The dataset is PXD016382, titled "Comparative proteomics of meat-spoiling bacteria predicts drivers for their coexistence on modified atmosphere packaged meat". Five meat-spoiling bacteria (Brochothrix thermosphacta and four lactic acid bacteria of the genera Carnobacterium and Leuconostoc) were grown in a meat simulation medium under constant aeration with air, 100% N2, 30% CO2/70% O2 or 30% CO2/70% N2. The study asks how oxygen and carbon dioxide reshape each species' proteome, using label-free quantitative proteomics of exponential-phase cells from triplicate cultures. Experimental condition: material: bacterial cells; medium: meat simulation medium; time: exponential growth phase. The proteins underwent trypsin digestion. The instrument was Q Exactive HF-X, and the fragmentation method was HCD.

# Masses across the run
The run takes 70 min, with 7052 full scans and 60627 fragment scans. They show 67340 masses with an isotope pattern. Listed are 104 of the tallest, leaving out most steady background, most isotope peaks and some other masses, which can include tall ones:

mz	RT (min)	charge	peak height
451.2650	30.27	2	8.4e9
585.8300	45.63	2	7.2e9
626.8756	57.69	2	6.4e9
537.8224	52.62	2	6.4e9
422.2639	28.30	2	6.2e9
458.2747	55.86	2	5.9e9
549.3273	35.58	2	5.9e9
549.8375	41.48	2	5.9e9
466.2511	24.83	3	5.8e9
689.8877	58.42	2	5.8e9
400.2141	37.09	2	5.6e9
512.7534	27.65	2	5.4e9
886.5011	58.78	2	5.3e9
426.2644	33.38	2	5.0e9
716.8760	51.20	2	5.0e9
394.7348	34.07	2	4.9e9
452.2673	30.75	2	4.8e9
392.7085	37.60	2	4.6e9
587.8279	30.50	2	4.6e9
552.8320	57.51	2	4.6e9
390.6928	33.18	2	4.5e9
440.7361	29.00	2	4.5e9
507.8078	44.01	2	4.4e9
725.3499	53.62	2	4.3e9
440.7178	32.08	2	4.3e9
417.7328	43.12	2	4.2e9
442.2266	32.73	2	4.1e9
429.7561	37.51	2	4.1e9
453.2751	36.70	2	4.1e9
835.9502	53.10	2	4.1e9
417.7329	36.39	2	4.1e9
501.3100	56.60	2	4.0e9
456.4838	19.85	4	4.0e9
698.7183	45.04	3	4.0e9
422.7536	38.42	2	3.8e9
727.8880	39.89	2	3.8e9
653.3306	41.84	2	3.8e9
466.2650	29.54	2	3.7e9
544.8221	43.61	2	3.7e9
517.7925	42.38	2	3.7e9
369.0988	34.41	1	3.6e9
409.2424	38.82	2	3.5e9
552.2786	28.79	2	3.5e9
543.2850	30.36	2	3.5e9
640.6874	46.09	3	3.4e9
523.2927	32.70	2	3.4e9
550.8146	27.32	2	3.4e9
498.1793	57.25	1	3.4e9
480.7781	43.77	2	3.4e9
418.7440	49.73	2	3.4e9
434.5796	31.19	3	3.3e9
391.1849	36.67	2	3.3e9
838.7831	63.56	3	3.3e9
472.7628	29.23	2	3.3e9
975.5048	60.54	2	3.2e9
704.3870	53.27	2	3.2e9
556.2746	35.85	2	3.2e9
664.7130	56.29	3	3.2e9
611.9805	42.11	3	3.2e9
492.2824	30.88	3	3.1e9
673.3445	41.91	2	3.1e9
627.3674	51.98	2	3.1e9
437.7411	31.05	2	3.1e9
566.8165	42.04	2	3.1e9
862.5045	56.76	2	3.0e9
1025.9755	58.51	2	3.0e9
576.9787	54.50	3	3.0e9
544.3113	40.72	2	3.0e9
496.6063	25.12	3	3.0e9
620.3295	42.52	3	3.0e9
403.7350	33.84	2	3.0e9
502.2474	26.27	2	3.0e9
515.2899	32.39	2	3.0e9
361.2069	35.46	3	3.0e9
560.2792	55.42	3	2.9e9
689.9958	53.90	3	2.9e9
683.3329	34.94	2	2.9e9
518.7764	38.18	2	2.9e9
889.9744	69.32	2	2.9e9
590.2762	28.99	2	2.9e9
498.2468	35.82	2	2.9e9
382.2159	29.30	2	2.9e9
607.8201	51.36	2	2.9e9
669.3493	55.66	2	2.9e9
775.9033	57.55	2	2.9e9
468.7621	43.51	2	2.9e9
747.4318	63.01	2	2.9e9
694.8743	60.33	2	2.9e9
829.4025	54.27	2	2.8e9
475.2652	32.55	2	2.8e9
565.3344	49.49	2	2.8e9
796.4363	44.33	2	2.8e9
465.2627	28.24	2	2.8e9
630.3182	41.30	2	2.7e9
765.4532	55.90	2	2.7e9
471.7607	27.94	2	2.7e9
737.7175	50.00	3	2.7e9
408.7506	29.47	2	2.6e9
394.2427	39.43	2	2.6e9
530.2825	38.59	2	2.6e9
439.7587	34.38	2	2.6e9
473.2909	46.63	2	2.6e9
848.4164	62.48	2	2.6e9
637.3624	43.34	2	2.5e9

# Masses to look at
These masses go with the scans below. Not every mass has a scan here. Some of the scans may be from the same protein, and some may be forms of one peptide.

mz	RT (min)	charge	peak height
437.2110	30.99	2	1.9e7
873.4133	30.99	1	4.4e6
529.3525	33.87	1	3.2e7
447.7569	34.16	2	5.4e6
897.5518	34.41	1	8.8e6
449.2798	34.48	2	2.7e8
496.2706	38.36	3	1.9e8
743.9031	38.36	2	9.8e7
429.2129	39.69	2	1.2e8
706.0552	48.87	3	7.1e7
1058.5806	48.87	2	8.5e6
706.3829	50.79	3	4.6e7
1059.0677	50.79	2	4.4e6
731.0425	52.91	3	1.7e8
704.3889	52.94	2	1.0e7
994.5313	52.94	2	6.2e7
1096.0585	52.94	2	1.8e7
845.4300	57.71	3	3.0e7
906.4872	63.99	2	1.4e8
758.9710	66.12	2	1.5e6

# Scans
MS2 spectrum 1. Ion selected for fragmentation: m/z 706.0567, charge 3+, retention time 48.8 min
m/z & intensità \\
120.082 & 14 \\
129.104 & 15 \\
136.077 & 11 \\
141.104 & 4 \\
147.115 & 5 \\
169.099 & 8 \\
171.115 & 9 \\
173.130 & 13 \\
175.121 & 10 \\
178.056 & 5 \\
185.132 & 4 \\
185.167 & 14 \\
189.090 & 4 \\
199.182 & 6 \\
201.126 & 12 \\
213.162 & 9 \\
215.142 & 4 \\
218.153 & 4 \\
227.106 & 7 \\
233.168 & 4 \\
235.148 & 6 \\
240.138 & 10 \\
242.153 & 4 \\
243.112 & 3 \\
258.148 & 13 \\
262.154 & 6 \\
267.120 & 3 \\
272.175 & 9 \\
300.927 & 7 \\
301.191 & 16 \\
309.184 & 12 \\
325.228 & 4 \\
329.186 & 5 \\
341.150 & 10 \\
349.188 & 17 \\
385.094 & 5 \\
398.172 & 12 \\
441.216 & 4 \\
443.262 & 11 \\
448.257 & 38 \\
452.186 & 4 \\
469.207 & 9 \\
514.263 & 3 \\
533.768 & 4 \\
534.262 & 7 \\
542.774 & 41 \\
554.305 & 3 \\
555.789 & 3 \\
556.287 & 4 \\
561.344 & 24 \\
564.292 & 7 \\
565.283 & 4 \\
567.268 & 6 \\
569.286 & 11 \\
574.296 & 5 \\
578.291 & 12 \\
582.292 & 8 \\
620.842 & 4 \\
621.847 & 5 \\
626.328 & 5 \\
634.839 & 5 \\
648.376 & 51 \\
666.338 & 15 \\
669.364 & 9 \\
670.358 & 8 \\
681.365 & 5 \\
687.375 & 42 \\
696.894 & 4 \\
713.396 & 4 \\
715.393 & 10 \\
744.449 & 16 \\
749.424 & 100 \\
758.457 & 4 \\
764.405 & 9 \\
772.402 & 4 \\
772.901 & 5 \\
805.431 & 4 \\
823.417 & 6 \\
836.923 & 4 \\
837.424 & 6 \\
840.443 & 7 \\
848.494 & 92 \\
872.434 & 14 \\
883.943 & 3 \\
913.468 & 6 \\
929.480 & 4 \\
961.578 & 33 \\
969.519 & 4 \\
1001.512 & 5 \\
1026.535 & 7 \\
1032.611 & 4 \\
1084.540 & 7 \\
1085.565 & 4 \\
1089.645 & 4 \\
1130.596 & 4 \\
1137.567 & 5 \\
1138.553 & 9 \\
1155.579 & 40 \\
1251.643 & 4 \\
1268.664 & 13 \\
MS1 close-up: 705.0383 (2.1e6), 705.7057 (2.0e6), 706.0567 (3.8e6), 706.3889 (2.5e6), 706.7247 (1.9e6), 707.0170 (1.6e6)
Assignments: {"749.424": "y7", "848.494": "y8", "648.376": "y6", "687.375": "b6", "542.774": "b10++", "1155.579": "b11", "448.257": "y4", "961.578": "y9", "561.344": "y5", "349.188": "y3", "185.167": "internal IV-CO", "173.130": "internal VT-CO", "1268.664": "b12", "258.148": "b2", "578.291": "b11++", "398.172": "internal PENG", "201.126": "internal VT", "569.286": "b11-H2O++", "715.393": "y14++", "341.150": "internal PEN", "175.121": "y1", "240.138": "b2-H2O", "669.364": "b6-H2O", "469.207": "internal PENGA", "1138.553": "b11-NH3", "213.162": "internal IV", "582.292": "internal PENGAI", "1084.540": "b10", "227.106": "internal PE", "534.262": "b10-NH3++", "913.468": "b8", "262.154": "y2", "1137.567": "b11-H2O", "626.328": "b12-NH3++", "574.296": "b5", "634.839": "b12++", "329.186": "internal NTL", "189.090": "internal TS", "242.153": "internal GAI", "1032.611": "y10", "1089.645": "y11", "533.768": "b10-H2O++", "1251.643": "b12-NH3", "215.142": "internal TL", "185.132": "internal AI", "243.112": "internal NGA", "514.263": "b9++"}
What it could be:
  KETNTLPENGAIVTSIVSSR [0.99]

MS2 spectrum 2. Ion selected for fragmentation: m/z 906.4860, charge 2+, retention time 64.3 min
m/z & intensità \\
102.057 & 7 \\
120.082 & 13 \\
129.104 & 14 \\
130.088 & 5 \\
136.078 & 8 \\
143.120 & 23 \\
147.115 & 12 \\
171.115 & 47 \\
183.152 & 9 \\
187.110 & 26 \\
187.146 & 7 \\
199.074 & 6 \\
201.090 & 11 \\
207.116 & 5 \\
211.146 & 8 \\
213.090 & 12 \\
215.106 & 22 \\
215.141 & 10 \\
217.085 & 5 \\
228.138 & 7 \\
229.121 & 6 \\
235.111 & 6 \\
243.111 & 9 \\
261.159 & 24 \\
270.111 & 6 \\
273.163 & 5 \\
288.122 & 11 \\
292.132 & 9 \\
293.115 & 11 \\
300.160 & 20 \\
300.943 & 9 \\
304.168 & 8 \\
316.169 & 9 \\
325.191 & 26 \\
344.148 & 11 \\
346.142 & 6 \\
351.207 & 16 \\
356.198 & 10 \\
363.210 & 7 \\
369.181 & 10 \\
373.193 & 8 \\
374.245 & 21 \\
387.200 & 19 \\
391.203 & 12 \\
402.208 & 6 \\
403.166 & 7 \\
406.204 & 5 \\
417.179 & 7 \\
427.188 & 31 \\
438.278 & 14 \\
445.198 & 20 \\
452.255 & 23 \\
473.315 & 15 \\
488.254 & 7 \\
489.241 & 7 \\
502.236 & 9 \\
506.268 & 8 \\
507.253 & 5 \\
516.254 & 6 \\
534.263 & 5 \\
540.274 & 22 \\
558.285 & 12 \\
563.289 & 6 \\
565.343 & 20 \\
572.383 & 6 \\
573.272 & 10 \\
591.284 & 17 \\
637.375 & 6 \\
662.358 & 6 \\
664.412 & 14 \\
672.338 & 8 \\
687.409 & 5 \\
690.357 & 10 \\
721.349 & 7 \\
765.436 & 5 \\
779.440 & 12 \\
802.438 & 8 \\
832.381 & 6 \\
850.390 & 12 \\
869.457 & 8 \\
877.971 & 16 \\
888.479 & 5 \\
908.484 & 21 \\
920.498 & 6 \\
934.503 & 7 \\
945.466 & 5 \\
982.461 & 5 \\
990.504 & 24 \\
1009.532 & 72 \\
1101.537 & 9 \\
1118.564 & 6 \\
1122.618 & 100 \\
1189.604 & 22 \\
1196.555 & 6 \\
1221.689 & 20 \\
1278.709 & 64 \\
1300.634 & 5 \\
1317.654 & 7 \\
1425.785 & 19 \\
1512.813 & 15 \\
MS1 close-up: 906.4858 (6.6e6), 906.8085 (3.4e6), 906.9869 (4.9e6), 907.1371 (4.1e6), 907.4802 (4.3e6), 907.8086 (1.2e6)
Assignments: {"1122.618": "y10", "1009.532": "y9", "1278.709": "y12", "171.115": "b2", "187.110": "internal DV-CO", "143.120": "a2", "452.255": "y4", "215.106": "internal DV", "908.484": "y8", "1221.689": "y11", "300.160": "b3", "565.343": "y5", "445.198": "internal TEDV", "1425.785": "y13", "591.284": "b6", "351.207": "y3", "1512.813": "y14", "129.104": "y1-H2O", "664.412": "y6", "120.082": "imm F", "391.203": "internal SFGV", "147.115": "y1", "779.440": "y7", "288.122": "internal AES", "201.090": "internal AE", "344.148": "internal EDV", "369.181": "b4-H2O", "690.357": "b7", "215.141": "internal IT", "573.272": "b6-H2O", "292.132": "internal SFG", "506.268": "a5", "304.168": "internal FGV", "672.338": "b7-H2O", "102.057": "imm E", "187.146": "internal IT-CO", "662.358": "a7", "563.289": "a6", "199.074": "internal ES-H2O", "270.111": "internal AES-H2O", "235.111": "internal SF", "516.254": "b5-H2O", "207.116": "internal SF-CO", "534.263": "b5", "130.088": "y1-NH3", "217.085": "internal ES"}
What it could be:
  VAESFGVITEDVLTGFK [0.99]

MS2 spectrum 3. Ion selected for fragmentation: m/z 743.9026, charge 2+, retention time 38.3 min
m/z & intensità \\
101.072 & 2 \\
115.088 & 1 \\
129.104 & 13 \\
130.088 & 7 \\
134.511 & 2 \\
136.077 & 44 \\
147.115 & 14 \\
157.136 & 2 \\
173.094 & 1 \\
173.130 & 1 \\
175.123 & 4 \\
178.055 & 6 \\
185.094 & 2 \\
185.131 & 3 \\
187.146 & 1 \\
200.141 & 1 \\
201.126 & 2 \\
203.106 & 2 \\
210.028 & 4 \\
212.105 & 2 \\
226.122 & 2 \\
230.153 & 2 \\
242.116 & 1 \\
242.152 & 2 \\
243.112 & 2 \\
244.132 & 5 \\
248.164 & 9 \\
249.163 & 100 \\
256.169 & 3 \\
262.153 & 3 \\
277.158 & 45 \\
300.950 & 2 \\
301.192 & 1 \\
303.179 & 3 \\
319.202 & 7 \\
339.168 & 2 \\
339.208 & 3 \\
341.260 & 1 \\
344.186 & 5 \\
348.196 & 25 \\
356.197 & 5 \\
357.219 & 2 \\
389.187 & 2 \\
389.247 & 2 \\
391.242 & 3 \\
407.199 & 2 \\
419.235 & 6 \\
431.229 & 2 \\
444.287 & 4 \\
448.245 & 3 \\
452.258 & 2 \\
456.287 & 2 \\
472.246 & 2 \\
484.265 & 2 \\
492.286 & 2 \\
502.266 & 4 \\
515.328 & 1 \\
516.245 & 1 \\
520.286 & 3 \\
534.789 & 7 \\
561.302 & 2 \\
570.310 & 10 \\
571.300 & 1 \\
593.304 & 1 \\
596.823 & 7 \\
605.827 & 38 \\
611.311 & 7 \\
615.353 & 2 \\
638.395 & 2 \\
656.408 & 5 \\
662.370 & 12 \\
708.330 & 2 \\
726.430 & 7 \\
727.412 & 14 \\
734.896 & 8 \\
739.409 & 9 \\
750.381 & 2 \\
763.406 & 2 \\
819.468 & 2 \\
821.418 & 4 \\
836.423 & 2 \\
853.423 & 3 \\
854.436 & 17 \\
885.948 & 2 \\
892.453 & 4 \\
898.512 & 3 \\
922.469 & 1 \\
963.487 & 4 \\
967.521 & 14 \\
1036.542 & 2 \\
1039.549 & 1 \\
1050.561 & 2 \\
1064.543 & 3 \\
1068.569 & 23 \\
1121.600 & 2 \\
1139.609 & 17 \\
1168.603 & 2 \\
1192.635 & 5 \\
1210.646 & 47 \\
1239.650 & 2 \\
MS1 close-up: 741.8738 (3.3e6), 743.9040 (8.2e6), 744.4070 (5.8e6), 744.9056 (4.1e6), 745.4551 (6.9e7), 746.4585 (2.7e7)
Assignments: {"249.163": "a2", "1210.646": "y11", "277.158": "b2", "136.077": "imm Y", "605.827": "y11++", "348.196": "b3", "1068.569": "y9", "1139.609": "y10", "854.436": "y7", "967.521": "y8", "147.115": "y1", "129.104": "y1-H2O", "662.370": "y12++", "570.310": "y10++", "248.164": "y2", "739.409": "y6", "734.896": "precursor-H2O++", "611.311": "y5", "596.823": "y11-H2O++", "534.789": "y9++", "130.088": "y1-NH3", "319.202": "y3", "419.235": "b4", "1192.635": "y11-H2O", "244.132": "internal DK", "448.245": "y4", "520.286": "b5", "185.131": "internal IA", "391.242": "a4", "256.169": "internal IAA", "1239.650": "b11", "615.353": "b6-H2O", "484.265": "y8++", "561.302": "y10-H2O++", "357.219": "internal IDK", "1168.603": "b10", "157.136": "internal IA-CO", "1050.561": "y9-H2O", "1121.600": "y10-H2O", "230.153": "y2-H2O", "407.199": "internal DKY", "492.286": "a5", "836.423": "y7-H2O", "301.192": "y3-H2O", "173.094": "internal AT", "593.304": "y5-H2O"}
What it could be:
  YIAATIDKYEATK [0.99]

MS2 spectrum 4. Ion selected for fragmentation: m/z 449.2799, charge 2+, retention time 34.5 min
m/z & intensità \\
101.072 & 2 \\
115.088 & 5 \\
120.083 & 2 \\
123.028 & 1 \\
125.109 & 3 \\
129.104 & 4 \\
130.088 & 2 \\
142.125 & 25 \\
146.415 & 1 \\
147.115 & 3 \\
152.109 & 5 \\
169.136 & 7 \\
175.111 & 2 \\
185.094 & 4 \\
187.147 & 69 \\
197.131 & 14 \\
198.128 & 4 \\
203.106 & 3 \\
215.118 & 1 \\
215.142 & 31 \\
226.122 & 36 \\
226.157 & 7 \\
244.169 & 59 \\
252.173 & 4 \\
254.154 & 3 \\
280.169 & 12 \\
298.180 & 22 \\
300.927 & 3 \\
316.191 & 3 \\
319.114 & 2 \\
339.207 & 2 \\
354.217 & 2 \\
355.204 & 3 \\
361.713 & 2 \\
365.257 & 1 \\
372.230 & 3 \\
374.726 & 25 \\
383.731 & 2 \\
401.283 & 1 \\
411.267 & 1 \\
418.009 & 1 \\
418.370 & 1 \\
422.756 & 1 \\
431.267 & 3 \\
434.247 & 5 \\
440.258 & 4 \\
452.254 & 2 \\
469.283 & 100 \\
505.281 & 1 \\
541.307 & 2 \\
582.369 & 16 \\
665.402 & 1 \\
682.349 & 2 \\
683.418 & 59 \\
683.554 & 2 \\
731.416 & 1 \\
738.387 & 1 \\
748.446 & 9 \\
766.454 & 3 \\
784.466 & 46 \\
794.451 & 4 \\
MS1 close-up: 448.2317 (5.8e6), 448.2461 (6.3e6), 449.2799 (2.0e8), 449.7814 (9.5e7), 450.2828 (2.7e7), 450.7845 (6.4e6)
Assignments: {"469.283": "y4", "187.147": "a2", "244.169": "y2", "683.418": "y6", "784.466": "y7", "226.122": "internal PQ", "215.142": "b2", "298.180": "b3-H2O", "582.369": "y5", "197.131": "b2-H2O", "226.157": "y2-H2O", "129.104": "y1-H2O", "440.258": "internal TLPQ", "185.094": "internal TT-H2O", "198.128": "internal PQ-CO", "316.191": "b3", "203.106": "internal TT", "766.454": "y7-H2O", "147.115": "y1", "355.204": "y3-NH3", "372.230": "y3", "452.254": "y4-NH3", "130.088": "y1-NH3", "101.072": "imm Q", "339.207": "internal LPQ", "175.111": "internal TT-CO", "354.217": "y3-H2O", "383.731": "y7-H2O++", "411.267": "b4-H2O", "665.402": "y6-H2O"}
What it could be:
  ITTLPQPK [0.99]

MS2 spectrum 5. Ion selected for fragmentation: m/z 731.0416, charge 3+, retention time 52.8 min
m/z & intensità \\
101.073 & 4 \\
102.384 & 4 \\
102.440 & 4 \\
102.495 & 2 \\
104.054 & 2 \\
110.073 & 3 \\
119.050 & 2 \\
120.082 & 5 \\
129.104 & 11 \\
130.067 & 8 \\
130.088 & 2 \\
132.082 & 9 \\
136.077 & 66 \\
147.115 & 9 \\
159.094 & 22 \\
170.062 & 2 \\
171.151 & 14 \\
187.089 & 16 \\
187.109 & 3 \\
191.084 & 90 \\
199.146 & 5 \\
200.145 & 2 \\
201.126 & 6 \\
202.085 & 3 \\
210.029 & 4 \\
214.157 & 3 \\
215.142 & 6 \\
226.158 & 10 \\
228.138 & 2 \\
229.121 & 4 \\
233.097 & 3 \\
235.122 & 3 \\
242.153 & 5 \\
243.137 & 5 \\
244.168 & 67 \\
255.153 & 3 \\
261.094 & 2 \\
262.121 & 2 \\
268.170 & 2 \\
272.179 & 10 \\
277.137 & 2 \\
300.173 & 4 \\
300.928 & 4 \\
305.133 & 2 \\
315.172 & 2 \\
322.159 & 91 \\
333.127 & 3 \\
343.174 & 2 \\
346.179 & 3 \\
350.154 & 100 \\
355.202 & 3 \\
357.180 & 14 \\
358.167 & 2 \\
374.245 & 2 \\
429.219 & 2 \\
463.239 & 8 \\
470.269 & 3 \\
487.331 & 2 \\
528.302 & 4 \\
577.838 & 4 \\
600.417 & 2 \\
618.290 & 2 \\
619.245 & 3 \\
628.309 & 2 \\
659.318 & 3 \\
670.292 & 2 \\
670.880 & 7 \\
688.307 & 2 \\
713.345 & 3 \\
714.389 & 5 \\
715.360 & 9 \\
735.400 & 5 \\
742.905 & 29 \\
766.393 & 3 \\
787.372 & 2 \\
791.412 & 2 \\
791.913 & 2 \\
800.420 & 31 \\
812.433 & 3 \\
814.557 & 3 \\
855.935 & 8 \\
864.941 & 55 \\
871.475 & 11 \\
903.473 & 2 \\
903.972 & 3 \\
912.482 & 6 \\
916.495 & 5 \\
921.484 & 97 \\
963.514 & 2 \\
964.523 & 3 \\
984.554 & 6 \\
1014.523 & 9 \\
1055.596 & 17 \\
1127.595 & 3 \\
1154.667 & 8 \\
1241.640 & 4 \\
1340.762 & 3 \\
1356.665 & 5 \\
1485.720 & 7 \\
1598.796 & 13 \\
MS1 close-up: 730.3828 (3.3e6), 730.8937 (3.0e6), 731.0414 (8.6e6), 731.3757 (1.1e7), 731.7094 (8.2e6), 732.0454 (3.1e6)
Assignments: {"350.154": "b2", "921.484": "y17++", "322.159": "a2", "244.168": "y2", "136.077": "imm Y", "864.941": "y16++", "800.420": "y15++", "742.905": "y14++", "159.094": "imm W", "1055.596": "y10", "871.475": "y8", "129.104": "y1-H2O", "226.158": "y2-H2O", "272.179": "internal WL-CO", "147.115": "y1", "1014.523": "y18++", "855.935": "y16-H2O++", "463.239": "b3", "1154.667": "y11", "670.880": "y12++", "912.482": "y17-H2O++", "215.142": "internal LE-CO", "984.554": "y9", "243.137": "internal LE", "714.389": "y13++", "577.838": "y11++", "528.302": "y10++", "229.121": "y4-NH3++", "300.173": "internal WL", "355.202": "y3-H2O", "187.109": "y3++", "791.913": "y15-NH3++", "130.088": "y1-NH3", "429.219": "internal WLE", "358.167": "internal LED", "791.412": "y15-H2O++"}
What it could be:
  YWLEDGSWVAIRPSGTEPK [0.99]

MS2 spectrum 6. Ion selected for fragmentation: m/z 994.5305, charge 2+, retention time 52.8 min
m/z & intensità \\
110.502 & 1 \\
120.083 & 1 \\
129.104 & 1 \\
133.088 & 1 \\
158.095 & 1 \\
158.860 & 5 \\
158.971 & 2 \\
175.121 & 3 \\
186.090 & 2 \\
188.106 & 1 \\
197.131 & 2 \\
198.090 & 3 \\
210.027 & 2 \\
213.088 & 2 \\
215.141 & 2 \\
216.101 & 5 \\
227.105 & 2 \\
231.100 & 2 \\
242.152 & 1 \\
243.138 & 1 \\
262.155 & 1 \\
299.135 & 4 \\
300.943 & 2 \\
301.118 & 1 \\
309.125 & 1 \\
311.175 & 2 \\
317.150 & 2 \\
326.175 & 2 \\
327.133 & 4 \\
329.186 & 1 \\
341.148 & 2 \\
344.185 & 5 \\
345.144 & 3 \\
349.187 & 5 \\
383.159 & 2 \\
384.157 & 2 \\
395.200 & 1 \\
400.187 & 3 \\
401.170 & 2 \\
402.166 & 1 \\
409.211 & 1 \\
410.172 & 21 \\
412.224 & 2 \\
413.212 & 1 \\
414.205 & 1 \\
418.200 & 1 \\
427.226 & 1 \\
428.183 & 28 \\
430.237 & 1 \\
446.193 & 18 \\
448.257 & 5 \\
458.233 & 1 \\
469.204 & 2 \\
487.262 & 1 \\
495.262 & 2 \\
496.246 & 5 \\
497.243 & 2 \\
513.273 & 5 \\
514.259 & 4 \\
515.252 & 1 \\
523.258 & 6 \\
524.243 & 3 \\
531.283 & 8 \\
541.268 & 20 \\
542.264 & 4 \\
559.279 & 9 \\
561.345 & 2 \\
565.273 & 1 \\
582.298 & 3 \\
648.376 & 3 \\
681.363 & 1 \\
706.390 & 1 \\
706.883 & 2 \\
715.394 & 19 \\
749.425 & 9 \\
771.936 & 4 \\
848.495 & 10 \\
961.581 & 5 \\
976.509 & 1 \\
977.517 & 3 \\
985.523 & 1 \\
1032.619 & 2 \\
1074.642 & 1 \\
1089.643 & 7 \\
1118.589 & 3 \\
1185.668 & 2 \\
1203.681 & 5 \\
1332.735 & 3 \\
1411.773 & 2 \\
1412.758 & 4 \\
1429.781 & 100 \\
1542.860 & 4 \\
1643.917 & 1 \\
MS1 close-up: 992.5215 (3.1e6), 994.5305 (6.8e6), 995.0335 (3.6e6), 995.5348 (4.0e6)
Relative to scan 1, the neutral mass is about 128.10 Da lighter. Recurring here: that scan's y5, y6, y7, y8, y9, y10, y11 and y14++. Shifted by that mass: scan 1's b5 to 446.193 (b4 here), b6 to 559.279 (b5 here).
Assignments: {"1429.781": "y14", "428.183": "b4-H2O", "541.268": "b5-H2O", "715.394": "y14++", "446.193": "b4", "848.495": "y8", "559.279": "b5", "749.425": "y7", "531.283": "a5", "1089.643": "y11", "961.581": "y9", "1203.681": "y12", "349.187": "y3", "448.257": "y4", "216.101": "internal TN", "1412.758": "y14-NH3", "327.133": "b3-H2O", "771.936": "y15++", "1542.860": "y15", "648.376": "y6", "345.144": "b3", "582.298": "internal PENGAI", "1332.735": "y13", "198.090": "internal TN-H2O", "175.121": "y1", "341.148": "internal PEN", "1032.619": "y10", "231.100": "b2", "311.175": "internal NTL-H2O", "215.141": "internal TL", "706.883": "y14-NH3++", "227.105": "internal PE", "1185.668": "y12-H2O", "317.150": "a3", "213.088": "b2-H2O", "1411.773": "y14-H2O", "197.131": "internal TL-H2O", "561.345": "y5", "329.186": "internal NTL", "301.118": "internal ENG", "430.237": "internal TNTL", "242.152": "internal GAI", "706.390": "y14-H2O++", "158.095": "y1-NH3", "1643.917": "y16", "418.200": "a4", "985.523": "precursor-H2O++", "188.106": "internal TN-CO", "262.155": "y2"}
What it could be:
  ETNTLPENGAIVTSIVSSR [0.99]

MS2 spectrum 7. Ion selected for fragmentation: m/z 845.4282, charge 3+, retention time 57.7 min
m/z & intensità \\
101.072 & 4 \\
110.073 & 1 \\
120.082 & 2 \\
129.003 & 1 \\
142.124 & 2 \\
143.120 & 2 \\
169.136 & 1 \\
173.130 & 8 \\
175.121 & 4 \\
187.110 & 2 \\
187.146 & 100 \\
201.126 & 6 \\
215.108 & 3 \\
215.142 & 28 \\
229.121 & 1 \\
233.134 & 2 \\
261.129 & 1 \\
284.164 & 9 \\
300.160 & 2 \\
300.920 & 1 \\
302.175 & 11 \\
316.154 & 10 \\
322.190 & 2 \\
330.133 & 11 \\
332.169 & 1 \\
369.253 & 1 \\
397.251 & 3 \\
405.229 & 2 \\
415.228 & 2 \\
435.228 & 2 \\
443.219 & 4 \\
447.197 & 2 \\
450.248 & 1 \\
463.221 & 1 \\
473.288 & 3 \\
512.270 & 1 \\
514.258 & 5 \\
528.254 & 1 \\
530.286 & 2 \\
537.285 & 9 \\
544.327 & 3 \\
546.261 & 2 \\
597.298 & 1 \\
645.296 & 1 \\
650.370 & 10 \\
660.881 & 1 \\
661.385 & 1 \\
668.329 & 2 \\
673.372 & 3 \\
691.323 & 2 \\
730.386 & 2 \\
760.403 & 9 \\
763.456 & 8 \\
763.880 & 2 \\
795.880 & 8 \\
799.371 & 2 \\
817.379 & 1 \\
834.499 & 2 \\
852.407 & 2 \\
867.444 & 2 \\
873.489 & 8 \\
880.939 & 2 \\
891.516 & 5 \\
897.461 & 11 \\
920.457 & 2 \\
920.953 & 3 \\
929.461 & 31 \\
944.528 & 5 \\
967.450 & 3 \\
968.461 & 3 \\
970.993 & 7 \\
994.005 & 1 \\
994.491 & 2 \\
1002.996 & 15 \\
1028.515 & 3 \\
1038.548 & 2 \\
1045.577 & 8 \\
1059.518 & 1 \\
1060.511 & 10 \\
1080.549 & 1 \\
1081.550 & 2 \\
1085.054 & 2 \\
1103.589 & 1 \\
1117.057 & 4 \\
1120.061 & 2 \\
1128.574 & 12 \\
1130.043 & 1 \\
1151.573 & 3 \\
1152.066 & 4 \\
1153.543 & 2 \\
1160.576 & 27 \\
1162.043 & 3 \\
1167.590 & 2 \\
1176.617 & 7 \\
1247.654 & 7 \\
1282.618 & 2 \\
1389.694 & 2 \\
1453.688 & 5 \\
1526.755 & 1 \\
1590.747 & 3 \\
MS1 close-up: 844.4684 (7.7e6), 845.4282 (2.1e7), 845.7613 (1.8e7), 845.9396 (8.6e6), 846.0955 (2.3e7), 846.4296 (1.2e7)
Assignments: {"187.146": "a2", "929.461": "y17++", "215.142": "b2", "1160.576": "y21++", "1002.996": "y18++", "1128.574": "y21-CH4SO++", "897.461": "y17-CH4SO++", "302.175": "b3", "1060.511": "y19++", "316.154": "internal SLD", "650.370": "y5", "537.285": "y4", "284.164": "b3-H2O", "795.880": "y14++", "873.489": "y8-H2O", "763.456": "y6", "173.130": "internal IS-CO", "970.993": "y18-CH4SO++", "201.126": "internal IS", "944.528": "b9", "891.516": "y8", "1453.688": "y13", "1117.057": "y20++", "101.072": "imm Q", "1152.066": "y21-NH3++", "175.121": "y1", "1028.515": "y19-CH4SO++", "920.953": "y17-NH3++", "1590.747": "y14", "397.251": "b4-H2O", "1151.573": "y21-H2O++", "763.880": "y14-CH4SO++", "530.286": "b5", "1085.054": "y20-CH4SO++", "1282.618": "y11", "1167.590": "y10", "1038.548": "y9", "1389.694": "y13-CH4SO", "920.457": "y17-H2O++", "880.939": "y16++", "405.229": "internal PGIH", "322.190": "y2", "120.082": "imm F", "852.407": "y15++", "834.499": "y7", "994.491": "y18-NH3++", "463.221": "internal SLDF", "994.005": "y18-H2O++", "512.270": "b5-H2O", "1526.755": "y14-CH4SO", "450.248": "y3", "110.073": "imm H", "229.121": "internal LD"}
What it could be:
  TISLDFPGIHGNDEM[Oxidation]GAIISQFR [0.99]
Looks chimeric with: DVDIAMTALSEAGIQR [z=2] - b3 330.133, b4 443.219, y4 473.288, b5 514.258, y5 544.327, b6 645.296, y6 673.372, y7 760.403, y10 1045.577, y11 1176.617, y12 1247.654

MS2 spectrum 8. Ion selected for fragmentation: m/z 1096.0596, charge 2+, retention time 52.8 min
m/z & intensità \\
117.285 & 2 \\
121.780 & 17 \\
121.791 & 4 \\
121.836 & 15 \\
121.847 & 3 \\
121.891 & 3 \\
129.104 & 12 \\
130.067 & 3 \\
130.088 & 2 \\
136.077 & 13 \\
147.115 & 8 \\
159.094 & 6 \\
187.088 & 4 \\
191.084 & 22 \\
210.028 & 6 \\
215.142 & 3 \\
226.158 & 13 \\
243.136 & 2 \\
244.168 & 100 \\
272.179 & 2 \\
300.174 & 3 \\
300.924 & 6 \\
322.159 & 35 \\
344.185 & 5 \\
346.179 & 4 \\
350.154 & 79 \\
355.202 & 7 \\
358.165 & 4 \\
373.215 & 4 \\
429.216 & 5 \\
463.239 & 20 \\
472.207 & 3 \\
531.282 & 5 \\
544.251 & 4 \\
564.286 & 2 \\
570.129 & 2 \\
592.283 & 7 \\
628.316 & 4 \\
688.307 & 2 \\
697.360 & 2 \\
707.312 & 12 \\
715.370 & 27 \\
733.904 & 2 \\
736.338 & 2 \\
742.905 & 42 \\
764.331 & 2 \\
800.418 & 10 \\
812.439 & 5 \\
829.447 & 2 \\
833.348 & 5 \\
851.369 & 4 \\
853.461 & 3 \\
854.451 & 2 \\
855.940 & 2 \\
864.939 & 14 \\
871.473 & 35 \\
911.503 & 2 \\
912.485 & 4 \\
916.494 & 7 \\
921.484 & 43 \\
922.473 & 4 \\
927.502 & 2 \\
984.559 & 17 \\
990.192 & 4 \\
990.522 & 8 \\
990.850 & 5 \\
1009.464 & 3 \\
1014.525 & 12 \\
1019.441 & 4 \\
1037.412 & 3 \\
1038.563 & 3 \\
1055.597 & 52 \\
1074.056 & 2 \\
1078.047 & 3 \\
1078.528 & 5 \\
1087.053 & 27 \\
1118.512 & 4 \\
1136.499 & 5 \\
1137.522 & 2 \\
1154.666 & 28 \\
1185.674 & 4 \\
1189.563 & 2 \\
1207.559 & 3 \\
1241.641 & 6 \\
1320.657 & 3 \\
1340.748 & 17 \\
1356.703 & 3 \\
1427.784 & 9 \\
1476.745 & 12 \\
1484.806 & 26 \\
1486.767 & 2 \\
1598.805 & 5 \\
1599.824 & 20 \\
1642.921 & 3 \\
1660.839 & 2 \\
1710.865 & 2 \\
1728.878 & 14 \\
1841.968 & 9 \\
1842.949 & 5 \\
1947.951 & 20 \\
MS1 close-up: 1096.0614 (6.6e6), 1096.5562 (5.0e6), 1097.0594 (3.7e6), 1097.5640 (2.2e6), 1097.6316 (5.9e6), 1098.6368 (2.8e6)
The same neutral mass as scan 5, in a different charge state and at about the same time. Recurring here: that scan's y9, y10, y11, y14++, y15++, y16++, y17++ and y18++.
Assignments: {"244.168": "y2", "350.154": "b2", "1055.597": "y10", "921.484": "y17++", "742.905": "y14++", "871.473": "y8", "322.159": "a2", "1154.666": "y11", "1087.053": "precursor-H2O++", "715.370": "y7", "1484.806": "y14", "1599.824": "y15", "463.239": "b3", "1947.951": "b17", "1340.748": "y12", "984.559": "y9", "1728.878": "y16", "864.939": "y16++", "136.077": "imm Y", "226.158": "y2-H2O", "1476.745": "b12", "129.104": "y1-H2O", "1014.525": "y18++", "707.312": "b5", "800.418": "y15++", "1427.784": "y13", "1841.968": "y17", "147.115": "y1", "592.283": "b4", "355.202": "y3-H2O", "159.094": "imm W", "531.282": "y5", "429.216": "internal WLE", "851.369": "b7", "358.165": "internal LED", "912.485": "y17-H2O++", "1019.441": "b8-H2O", "1118.512": "b9-H2O", "373.215": "y3", "472.207": "internal PSGTE", "300.174": "internal WL", "853.461": "y8-H2O", "1207.559": "b10", "1038.563": "y10-NH3", "215.142": "internal LE-CO", "130.088": "y1-NH3", "733.904": "y14-H2O++", "243.136": "internal LE", "564.286": "a4", "854.451": "y8-NH3", "855.940": "y16-H2O++", "272.179": "internal WL-CO", "764.331": "b6", "736.338": "a6", "697.360": "y7-H2O", "1710.865": "y16-H2O", "1660.839": "b14"}
What it could be:
  YWLEDGSWVAIRPSGTEPK [0.99]

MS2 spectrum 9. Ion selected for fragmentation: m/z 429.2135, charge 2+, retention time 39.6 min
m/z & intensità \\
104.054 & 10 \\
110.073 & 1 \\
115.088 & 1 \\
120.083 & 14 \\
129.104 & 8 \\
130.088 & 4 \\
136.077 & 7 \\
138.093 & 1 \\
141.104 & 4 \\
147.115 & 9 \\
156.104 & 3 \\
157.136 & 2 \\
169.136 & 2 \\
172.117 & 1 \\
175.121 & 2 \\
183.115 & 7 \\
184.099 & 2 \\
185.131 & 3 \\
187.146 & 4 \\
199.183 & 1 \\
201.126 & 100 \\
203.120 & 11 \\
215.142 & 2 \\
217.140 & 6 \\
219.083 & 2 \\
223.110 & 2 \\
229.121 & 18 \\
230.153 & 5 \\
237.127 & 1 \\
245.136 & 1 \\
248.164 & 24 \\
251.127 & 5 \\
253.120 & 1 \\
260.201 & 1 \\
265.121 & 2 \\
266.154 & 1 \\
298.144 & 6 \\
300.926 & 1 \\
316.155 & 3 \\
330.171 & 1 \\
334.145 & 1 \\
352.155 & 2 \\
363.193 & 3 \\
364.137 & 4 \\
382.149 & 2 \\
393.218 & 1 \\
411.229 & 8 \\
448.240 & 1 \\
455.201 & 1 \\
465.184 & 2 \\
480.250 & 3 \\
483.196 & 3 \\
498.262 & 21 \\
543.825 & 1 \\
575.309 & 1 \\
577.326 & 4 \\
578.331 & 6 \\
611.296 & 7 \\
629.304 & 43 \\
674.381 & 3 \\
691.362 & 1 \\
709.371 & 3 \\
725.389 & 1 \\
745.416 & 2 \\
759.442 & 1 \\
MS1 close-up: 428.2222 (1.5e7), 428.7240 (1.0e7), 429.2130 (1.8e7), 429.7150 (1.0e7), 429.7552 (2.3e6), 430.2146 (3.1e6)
Assignments: {"201.126": "a2", "629.304": "y5", "248.164": "y2", "498.262": "y4", "229.121": "b2", "104.054": "imm M", "147.115": "y1", "129.104": "y1-H2O", "411.229": "y3", "611.296": "y5-H2O", "136.077": "imm Y", "217.140": "internal LM-CO", "230.153": "y2-H2O", "364.137": "internal MSY-H2O", "130.088": "y1-NH3", "483.196": "internal MSYT", "480.250": "y4-H2O", "382.149": "internal MSY", "219.083": "internal MS", "265.121": "internal YT", "352.155": "internal SYT", "237.127": "internal YT-CO", "393.218": "y3-H2O", "245.136": "internal LM", "334.145": "internal SYT-H2O"}
What it could be:
  DLMSYTK [0.95]

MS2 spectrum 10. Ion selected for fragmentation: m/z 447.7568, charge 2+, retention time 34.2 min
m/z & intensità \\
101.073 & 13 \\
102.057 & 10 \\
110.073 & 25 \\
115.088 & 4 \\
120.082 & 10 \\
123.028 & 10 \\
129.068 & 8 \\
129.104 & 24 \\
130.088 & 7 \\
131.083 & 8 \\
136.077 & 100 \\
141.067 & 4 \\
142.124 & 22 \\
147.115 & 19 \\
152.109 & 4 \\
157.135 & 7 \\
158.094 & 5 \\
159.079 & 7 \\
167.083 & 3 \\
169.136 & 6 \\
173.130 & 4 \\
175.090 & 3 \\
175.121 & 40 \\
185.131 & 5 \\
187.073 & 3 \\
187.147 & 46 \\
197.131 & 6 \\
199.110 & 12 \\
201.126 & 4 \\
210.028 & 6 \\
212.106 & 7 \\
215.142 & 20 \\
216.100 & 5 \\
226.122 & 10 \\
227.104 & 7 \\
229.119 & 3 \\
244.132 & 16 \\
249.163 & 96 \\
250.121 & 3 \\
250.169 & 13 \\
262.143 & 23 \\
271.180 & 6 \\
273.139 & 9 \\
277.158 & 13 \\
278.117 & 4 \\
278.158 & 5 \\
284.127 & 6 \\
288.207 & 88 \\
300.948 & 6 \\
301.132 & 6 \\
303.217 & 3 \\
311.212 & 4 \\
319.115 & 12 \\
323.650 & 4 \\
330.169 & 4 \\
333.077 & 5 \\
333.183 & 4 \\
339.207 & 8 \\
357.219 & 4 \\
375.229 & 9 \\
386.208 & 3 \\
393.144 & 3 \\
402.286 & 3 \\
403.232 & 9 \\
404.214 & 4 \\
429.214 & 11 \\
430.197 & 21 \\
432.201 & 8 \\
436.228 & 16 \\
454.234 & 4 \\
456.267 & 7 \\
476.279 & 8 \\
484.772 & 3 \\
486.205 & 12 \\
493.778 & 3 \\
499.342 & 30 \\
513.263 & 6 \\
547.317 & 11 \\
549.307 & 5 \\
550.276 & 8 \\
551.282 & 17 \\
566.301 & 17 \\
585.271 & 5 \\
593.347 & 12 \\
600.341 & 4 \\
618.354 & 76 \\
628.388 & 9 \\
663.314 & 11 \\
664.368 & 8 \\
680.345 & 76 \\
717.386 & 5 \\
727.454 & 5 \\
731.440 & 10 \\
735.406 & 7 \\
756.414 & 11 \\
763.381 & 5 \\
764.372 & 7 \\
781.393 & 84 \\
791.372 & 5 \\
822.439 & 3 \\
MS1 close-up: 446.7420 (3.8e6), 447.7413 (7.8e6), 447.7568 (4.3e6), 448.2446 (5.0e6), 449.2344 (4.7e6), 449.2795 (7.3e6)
Relative to scan 3, the neutral mass is about 592.29 Da lighter. Recurring here: scan 3's b2 and y1. Shifted by that mass: scan 3's y7 to 262.143 (y2 here), y8 to 375.229 (y3 here), y9 to 476.279 (y4 here), y10 to 547.317 (y5 here), y11 to 618.354 (y6 here).
Assignments: {"136.077": "imm Y", "249.163": "a2", "618.354": "y6", "129.104": "y1-H2O", "262.143": "y2", "147.115": "y1", "244.132": "y2-H2O", "277.158": "b2", "547.317": "y5", "731.440": "y7", "375.229": "y3", "476.279": "y4", "130.088": "y1-NH3", "330.169": "internal TID", "357.219": "y3-H2O", "600.341": "y6-H2O"}
What it could be:
  YIAATIDK [0.99]

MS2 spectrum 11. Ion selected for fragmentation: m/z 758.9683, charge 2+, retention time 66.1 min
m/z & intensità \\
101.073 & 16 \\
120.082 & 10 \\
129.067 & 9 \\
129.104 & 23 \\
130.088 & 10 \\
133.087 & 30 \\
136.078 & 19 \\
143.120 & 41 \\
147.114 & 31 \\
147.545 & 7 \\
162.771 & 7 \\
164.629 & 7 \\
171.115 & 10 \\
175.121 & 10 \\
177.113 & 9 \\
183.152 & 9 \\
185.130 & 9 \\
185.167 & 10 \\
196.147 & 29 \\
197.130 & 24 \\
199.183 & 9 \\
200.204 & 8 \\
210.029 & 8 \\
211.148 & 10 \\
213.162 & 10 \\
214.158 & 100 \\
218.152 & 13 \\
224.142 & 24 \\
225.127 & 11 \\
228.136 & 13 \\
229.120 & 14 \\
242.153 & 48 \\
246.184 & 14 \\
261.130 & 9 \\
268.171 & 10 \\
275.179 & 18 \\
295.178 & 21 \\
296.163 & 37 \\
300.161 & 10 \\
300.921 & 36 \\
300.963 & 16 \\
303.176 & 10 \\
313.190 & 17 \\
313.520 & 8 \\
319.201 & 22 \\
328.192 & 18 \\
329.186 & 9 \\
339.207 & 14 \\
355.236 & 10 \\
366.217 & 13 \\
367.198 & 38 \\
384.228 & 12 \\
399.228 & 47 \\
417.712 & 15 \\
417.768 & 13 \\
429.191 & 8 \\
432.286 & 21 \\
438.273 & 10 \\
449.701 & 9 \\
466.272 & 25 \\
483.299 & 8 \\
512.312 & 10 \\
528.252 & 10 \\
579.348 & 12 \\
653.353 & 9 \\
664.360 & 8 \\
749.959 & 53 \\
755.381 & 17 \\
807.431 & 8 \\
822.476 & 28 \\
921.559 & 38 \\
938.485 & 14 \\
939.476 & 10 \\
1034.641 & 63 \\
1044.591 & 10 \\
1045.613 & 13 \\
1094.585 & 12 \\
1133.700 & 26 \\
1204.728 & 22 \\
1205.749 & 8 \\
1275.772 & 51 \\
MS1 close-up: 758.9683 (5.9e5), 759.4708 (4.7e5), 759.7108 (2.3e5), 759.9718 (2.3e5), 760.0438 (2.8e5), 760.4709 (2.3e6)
Assignments: {"214.158": "a2", "1034.641": "y9", "749.959": "precursor-H2O++", "1275.772": "y12", "242.153": "b2", "143.120": "internal AV-CO", "367.198": "b4-NH3", "921.559": "y8", "296.163": "b3-NH3", "147.114": "y1", "822.476": "y7", "1133.700": "y10", "466.272": "b5-NH3", "224.142": "b2-H2O", "129.104": "y1-H2O", "1204.728": "y11", "319.201": "y3", "295.178": "b3-H2O", "432.286": "y4", "136.078": "imm Y", "313.190": "b3", "101.073": "a1", "366.217": "b4-H2O", "218.152": "y2", "579.348": "b6-NH3", "384.228": "b4", "225.127": "b2-NH3", "130.088": "y1-NH3", "185.167": "internal VL-CO", "213.162": "internal VL", "171.115": "internal AV", "355.236": "internal IAAV", "185.130": "internal IA", "483.299": "b5"}
What it could be:
  QIAAVLVNYLLTAK [0.99]

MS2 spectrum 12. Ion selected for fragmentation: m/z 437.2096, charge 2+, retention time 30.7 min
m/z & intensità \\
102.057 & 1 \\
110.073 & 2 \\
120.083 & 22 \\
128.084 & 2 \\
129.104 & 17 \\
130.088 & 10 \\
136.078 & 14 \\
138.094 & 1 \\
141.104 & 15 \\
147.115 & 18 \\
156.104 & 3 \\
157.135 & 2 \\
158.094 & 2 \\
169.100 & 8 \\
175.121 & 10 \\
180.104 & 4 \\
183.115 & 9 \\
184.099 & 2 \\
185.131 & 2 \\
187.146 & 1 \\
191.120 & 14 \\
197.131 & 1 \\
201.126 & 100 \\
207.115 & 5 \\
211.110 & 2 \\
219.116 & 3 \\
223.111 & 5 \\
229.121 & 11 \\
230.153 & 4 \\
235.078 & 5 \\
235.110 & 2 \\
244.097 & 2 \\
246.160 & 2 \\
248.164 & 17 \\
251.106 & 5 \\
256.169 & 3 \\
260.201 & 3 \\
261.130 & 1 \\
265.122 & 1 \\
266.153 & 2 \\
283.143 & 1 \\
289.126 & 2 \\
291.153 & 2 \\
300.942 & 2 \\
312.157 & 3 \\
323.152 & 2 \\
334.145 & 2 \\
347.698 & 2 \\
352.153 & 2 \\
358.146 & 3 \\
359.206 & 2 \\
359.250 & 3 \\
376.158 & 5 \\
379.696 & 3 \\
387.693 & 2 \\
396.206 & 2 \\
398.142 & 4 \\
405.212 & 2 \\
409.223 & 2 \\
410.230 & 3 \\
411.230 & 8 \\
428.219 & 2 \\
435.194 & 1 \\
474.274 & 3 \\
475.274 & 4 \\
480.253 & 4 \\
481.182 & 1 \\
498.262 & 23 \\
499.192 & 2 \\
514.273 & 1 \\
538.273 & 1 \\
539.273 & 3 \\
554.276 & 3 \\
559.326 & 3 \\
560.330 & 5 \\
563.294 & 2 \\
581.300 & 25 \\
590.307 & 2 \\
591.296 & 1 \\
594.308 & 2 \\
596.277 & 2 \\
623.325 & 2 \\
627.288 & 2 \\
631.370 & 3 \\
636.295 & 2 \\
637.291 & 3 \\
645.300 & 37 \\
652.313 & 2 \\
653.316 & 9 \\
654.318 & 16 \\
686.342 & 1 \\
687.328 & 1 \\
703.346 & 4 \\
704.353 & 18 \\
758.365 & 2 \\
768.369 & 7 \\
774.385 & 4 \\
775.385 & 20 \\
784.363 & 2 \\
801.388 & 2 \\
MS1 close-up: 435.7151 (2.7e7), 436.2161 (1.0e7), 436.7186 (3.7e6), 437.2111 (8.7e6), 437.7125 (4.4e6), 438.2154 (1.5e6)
Against scan 9, the neutral mass is about 15.99 Da heavier. The peaks in common include that scan's b2, y1, y2, y3 and y4. Shifted by that mass: that scan's y5 to 645.300.
Assignments: {"201.126": "a2", "645.300": "y5", "581.300": "y5-CH4SO", "498.262": "y4", "147.115": "y1", "248.164": "y2", "129.104": "y1-H2O", "136.078": "imm Y", "229.121": "b2", "130.088": "y1-NH3", "411.230": "y3", "235.078": "internal M[Oxidation]S", "251.106": "internal SY", "376.158": "b3", "223.111": "internal SY-CO", "398.142": "internal M[Oxidation]SY", "480.253": "y4-H2O", "230.153": "y2-H2O", "379.696": "y6++", "358.146": "b3-H2O", "312.157": "b3-CH4SO", "627.288": "y5-H2O", "405.212": "precursor-CH4SO++", "347.698": "y6-CH4SO++", "211.110": "b2-H2O", "291.153": "y5-CH4SO++", "499.192": "internal M[Oxidation]SYT", "334.145": "internal SYT-H2O", "323.152": "y5++", "352.153": "internal SYT", "265.122": "internal YT", "261.130": "internal LM[Oxidation]"}
What it could be:
  DLM[Oxidation]SYTK [0.99]

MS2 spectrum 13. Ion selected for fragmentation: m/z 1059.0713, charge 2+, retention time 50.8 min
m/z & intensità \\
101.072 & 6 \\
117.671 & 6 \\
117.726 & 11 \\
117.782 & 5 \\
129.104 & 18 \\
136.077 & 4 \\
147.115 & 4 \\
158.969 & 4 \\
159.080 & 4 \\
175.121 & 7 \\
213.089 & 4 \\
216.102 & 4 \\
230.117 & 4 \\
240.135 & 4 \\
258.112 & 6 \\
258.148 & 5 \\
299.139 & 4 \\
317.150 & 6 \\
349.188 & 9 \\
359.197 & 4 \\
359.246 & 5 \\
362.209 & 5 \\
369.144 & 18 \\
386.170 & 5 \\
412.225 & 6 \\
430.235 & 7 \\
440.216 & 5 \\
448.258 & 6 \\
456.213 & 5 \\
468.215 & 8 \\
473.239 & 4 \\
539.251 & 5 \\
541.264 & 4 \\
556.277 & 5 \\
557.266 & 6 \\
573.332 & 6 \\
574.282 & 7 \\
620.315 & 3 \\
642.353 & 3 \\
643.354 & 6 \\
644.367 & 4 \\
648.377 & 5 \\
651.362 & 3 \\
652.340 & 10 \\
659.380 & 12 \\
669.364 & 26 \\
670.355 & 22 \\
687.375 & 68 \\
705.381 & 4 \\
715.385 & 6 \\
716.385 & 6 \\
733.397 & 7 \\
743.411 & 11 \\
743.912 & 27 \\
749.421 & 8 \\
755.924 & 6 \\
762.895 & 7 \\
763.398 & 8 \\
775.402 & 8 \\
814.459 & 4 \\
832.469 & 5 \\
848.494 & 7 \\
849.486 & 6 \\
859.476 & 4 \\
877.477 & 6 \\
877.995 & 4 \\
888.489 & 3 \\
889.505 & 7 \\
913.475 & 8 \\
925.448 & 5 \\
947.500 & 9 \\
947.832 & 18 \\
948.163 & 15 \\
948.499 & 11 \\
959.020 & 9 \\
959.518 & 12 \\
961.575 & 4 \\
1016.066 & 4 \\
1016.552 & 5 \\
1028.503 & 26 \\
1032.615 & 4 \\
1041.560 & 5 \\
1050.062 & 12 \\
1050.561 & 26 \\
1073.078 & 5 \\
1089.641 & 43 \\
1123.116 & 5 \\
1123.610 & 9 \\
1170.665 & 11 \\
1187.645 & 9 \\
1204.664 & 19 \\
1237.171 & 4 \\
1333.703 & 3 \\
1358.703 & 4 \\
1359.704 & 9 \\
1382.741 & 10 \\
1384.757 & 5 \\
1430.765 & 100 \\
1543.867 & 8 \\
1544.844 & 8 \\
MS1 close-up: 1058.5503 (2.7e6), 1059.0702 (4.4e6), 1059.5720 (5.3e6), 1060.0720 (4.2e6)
Against scan 1, this peptide measures about 0.98 Da heavier. Shared peaks include that scan's y3, y4, y6, y7, y8, y9, y10 and y11.
Assignments: {"1430.765": "y14", "687.375": "b6", "1089.641": "y11", "669.364": "b6-H2O", "1028.503": "b9", "1050.561": "precursor-NH3++", "670.355": "b6-NH3", "1204.664": "y12", "659.380": "a6", "1050.062": "precursor-H2O++", "1187.645": "y12-NH3", "349.188": "y3", "749.421": "y7", "913.475": "b8", "1543.867": "y15", "574.282": "b5", "430.235": "internal TNTL", "175.121": "y1", "848.494": "y8", "557.266": "b5-NH3", "448.258": "y4", "317.150": "internal TNT", "456.213": "b4-NH3", "556.277": "b5-H2O", "648.377": "y6", "258.148": "b2", "473.239": "b4", "359.197": "b3", "240.135": "b2-H2O", "1032.615": "y10", "216.102": "internal TN", "299.139": "internal TNT-H2O", "961.575": "y9", "1333.703": "y13"}
What it could be:
  KETNTLPEN[Deamidated]GAIVTSIVSSR [0.99]

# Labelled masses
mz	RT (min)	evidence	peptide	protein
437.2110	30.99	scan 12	DLM[Oxidation]SYTK	Phosphoglucomutase (A0ABP2B375)
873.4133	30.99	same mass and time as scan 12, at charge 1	DLM[Oxidation]SYTK	Phosphoglucomutase (A0ABP2B375)
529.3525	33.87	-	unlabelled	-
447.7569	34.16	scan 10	YIAATIDK	Phosphoglucomutase (A0ABP2B375)
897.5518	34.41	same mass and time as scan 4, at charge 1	ITTLPQPK	Phosphoglucomutase (A0ABP2B375)
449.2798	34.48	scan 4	ITTLPQPK	Phosphoglucomutase (A0ABP2B375)
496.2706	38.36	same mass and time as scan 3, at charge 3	YIAATIDKYEATK	Phosphoglucomutase (A0ABP2B375)
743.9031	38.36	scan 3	YIAATIDKYEATK	Phosphoglucomutase (A0ABP2B375)
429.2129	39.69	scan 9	DLMSYTK	Phosphoglucomutase (A0ABP2B375)
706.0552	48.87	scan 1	KETNTLPENGAIVTSIVSSR	Phosphoglucomutase (A0ABP2B375)
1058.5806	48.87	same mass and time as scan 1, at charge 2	KETNTLPENGAIVTSIVSSR	Phosphoglucomutase (A0ABP2B375)
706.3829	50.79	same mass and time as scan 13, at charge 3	KETNTLPEN[Deamidated]GAIVTSIVSSR	Phosphoglucomutase (A0ABP2B375)
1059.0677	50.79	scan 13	KETNTLPEN[Deamidated]GAIVTSIVSSR	Phosphoglucomutase (A0ABP2B375)
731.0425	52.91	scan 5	YWLEDGSWVAIRPSGTEPK	Phosphoglucomutase (A0ABP2B375)
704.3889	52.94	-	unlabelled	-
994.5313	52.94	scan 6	ETNTLPENGAIVTSIVSSR	Phosphoglucomutase (A0ABP2B375)
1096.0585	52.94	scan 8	YWLEDGSWVAIRPSGTEPK	Phosphoglucomutase (A0ABP2B375)
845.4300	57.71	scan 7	TISLDFPGIHGNDEM[Oxidation]GAIISQFR	Phosphoglucomutase (A0ABP2B375)
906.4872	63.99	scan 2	VAESFGVITEDVLTGFK	Phosphoglucomutase (A0ABP2B375)
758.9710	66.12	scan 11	QIAAVLVNYLLTAK	Phosphoglucomutase (A0ABP2B375)

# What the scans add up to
- Scans 1, 2, 3, 4, 5, 6, 7, 8, 9, 10, 11, 12 and 13: 10 peptides of Phosphoglucomutase (C122C_0454, A0ABP2B375). These scans cover residues 321-354, 359-388, 452-474, 504-511, 517-535 and 560-566 of its 566 residues.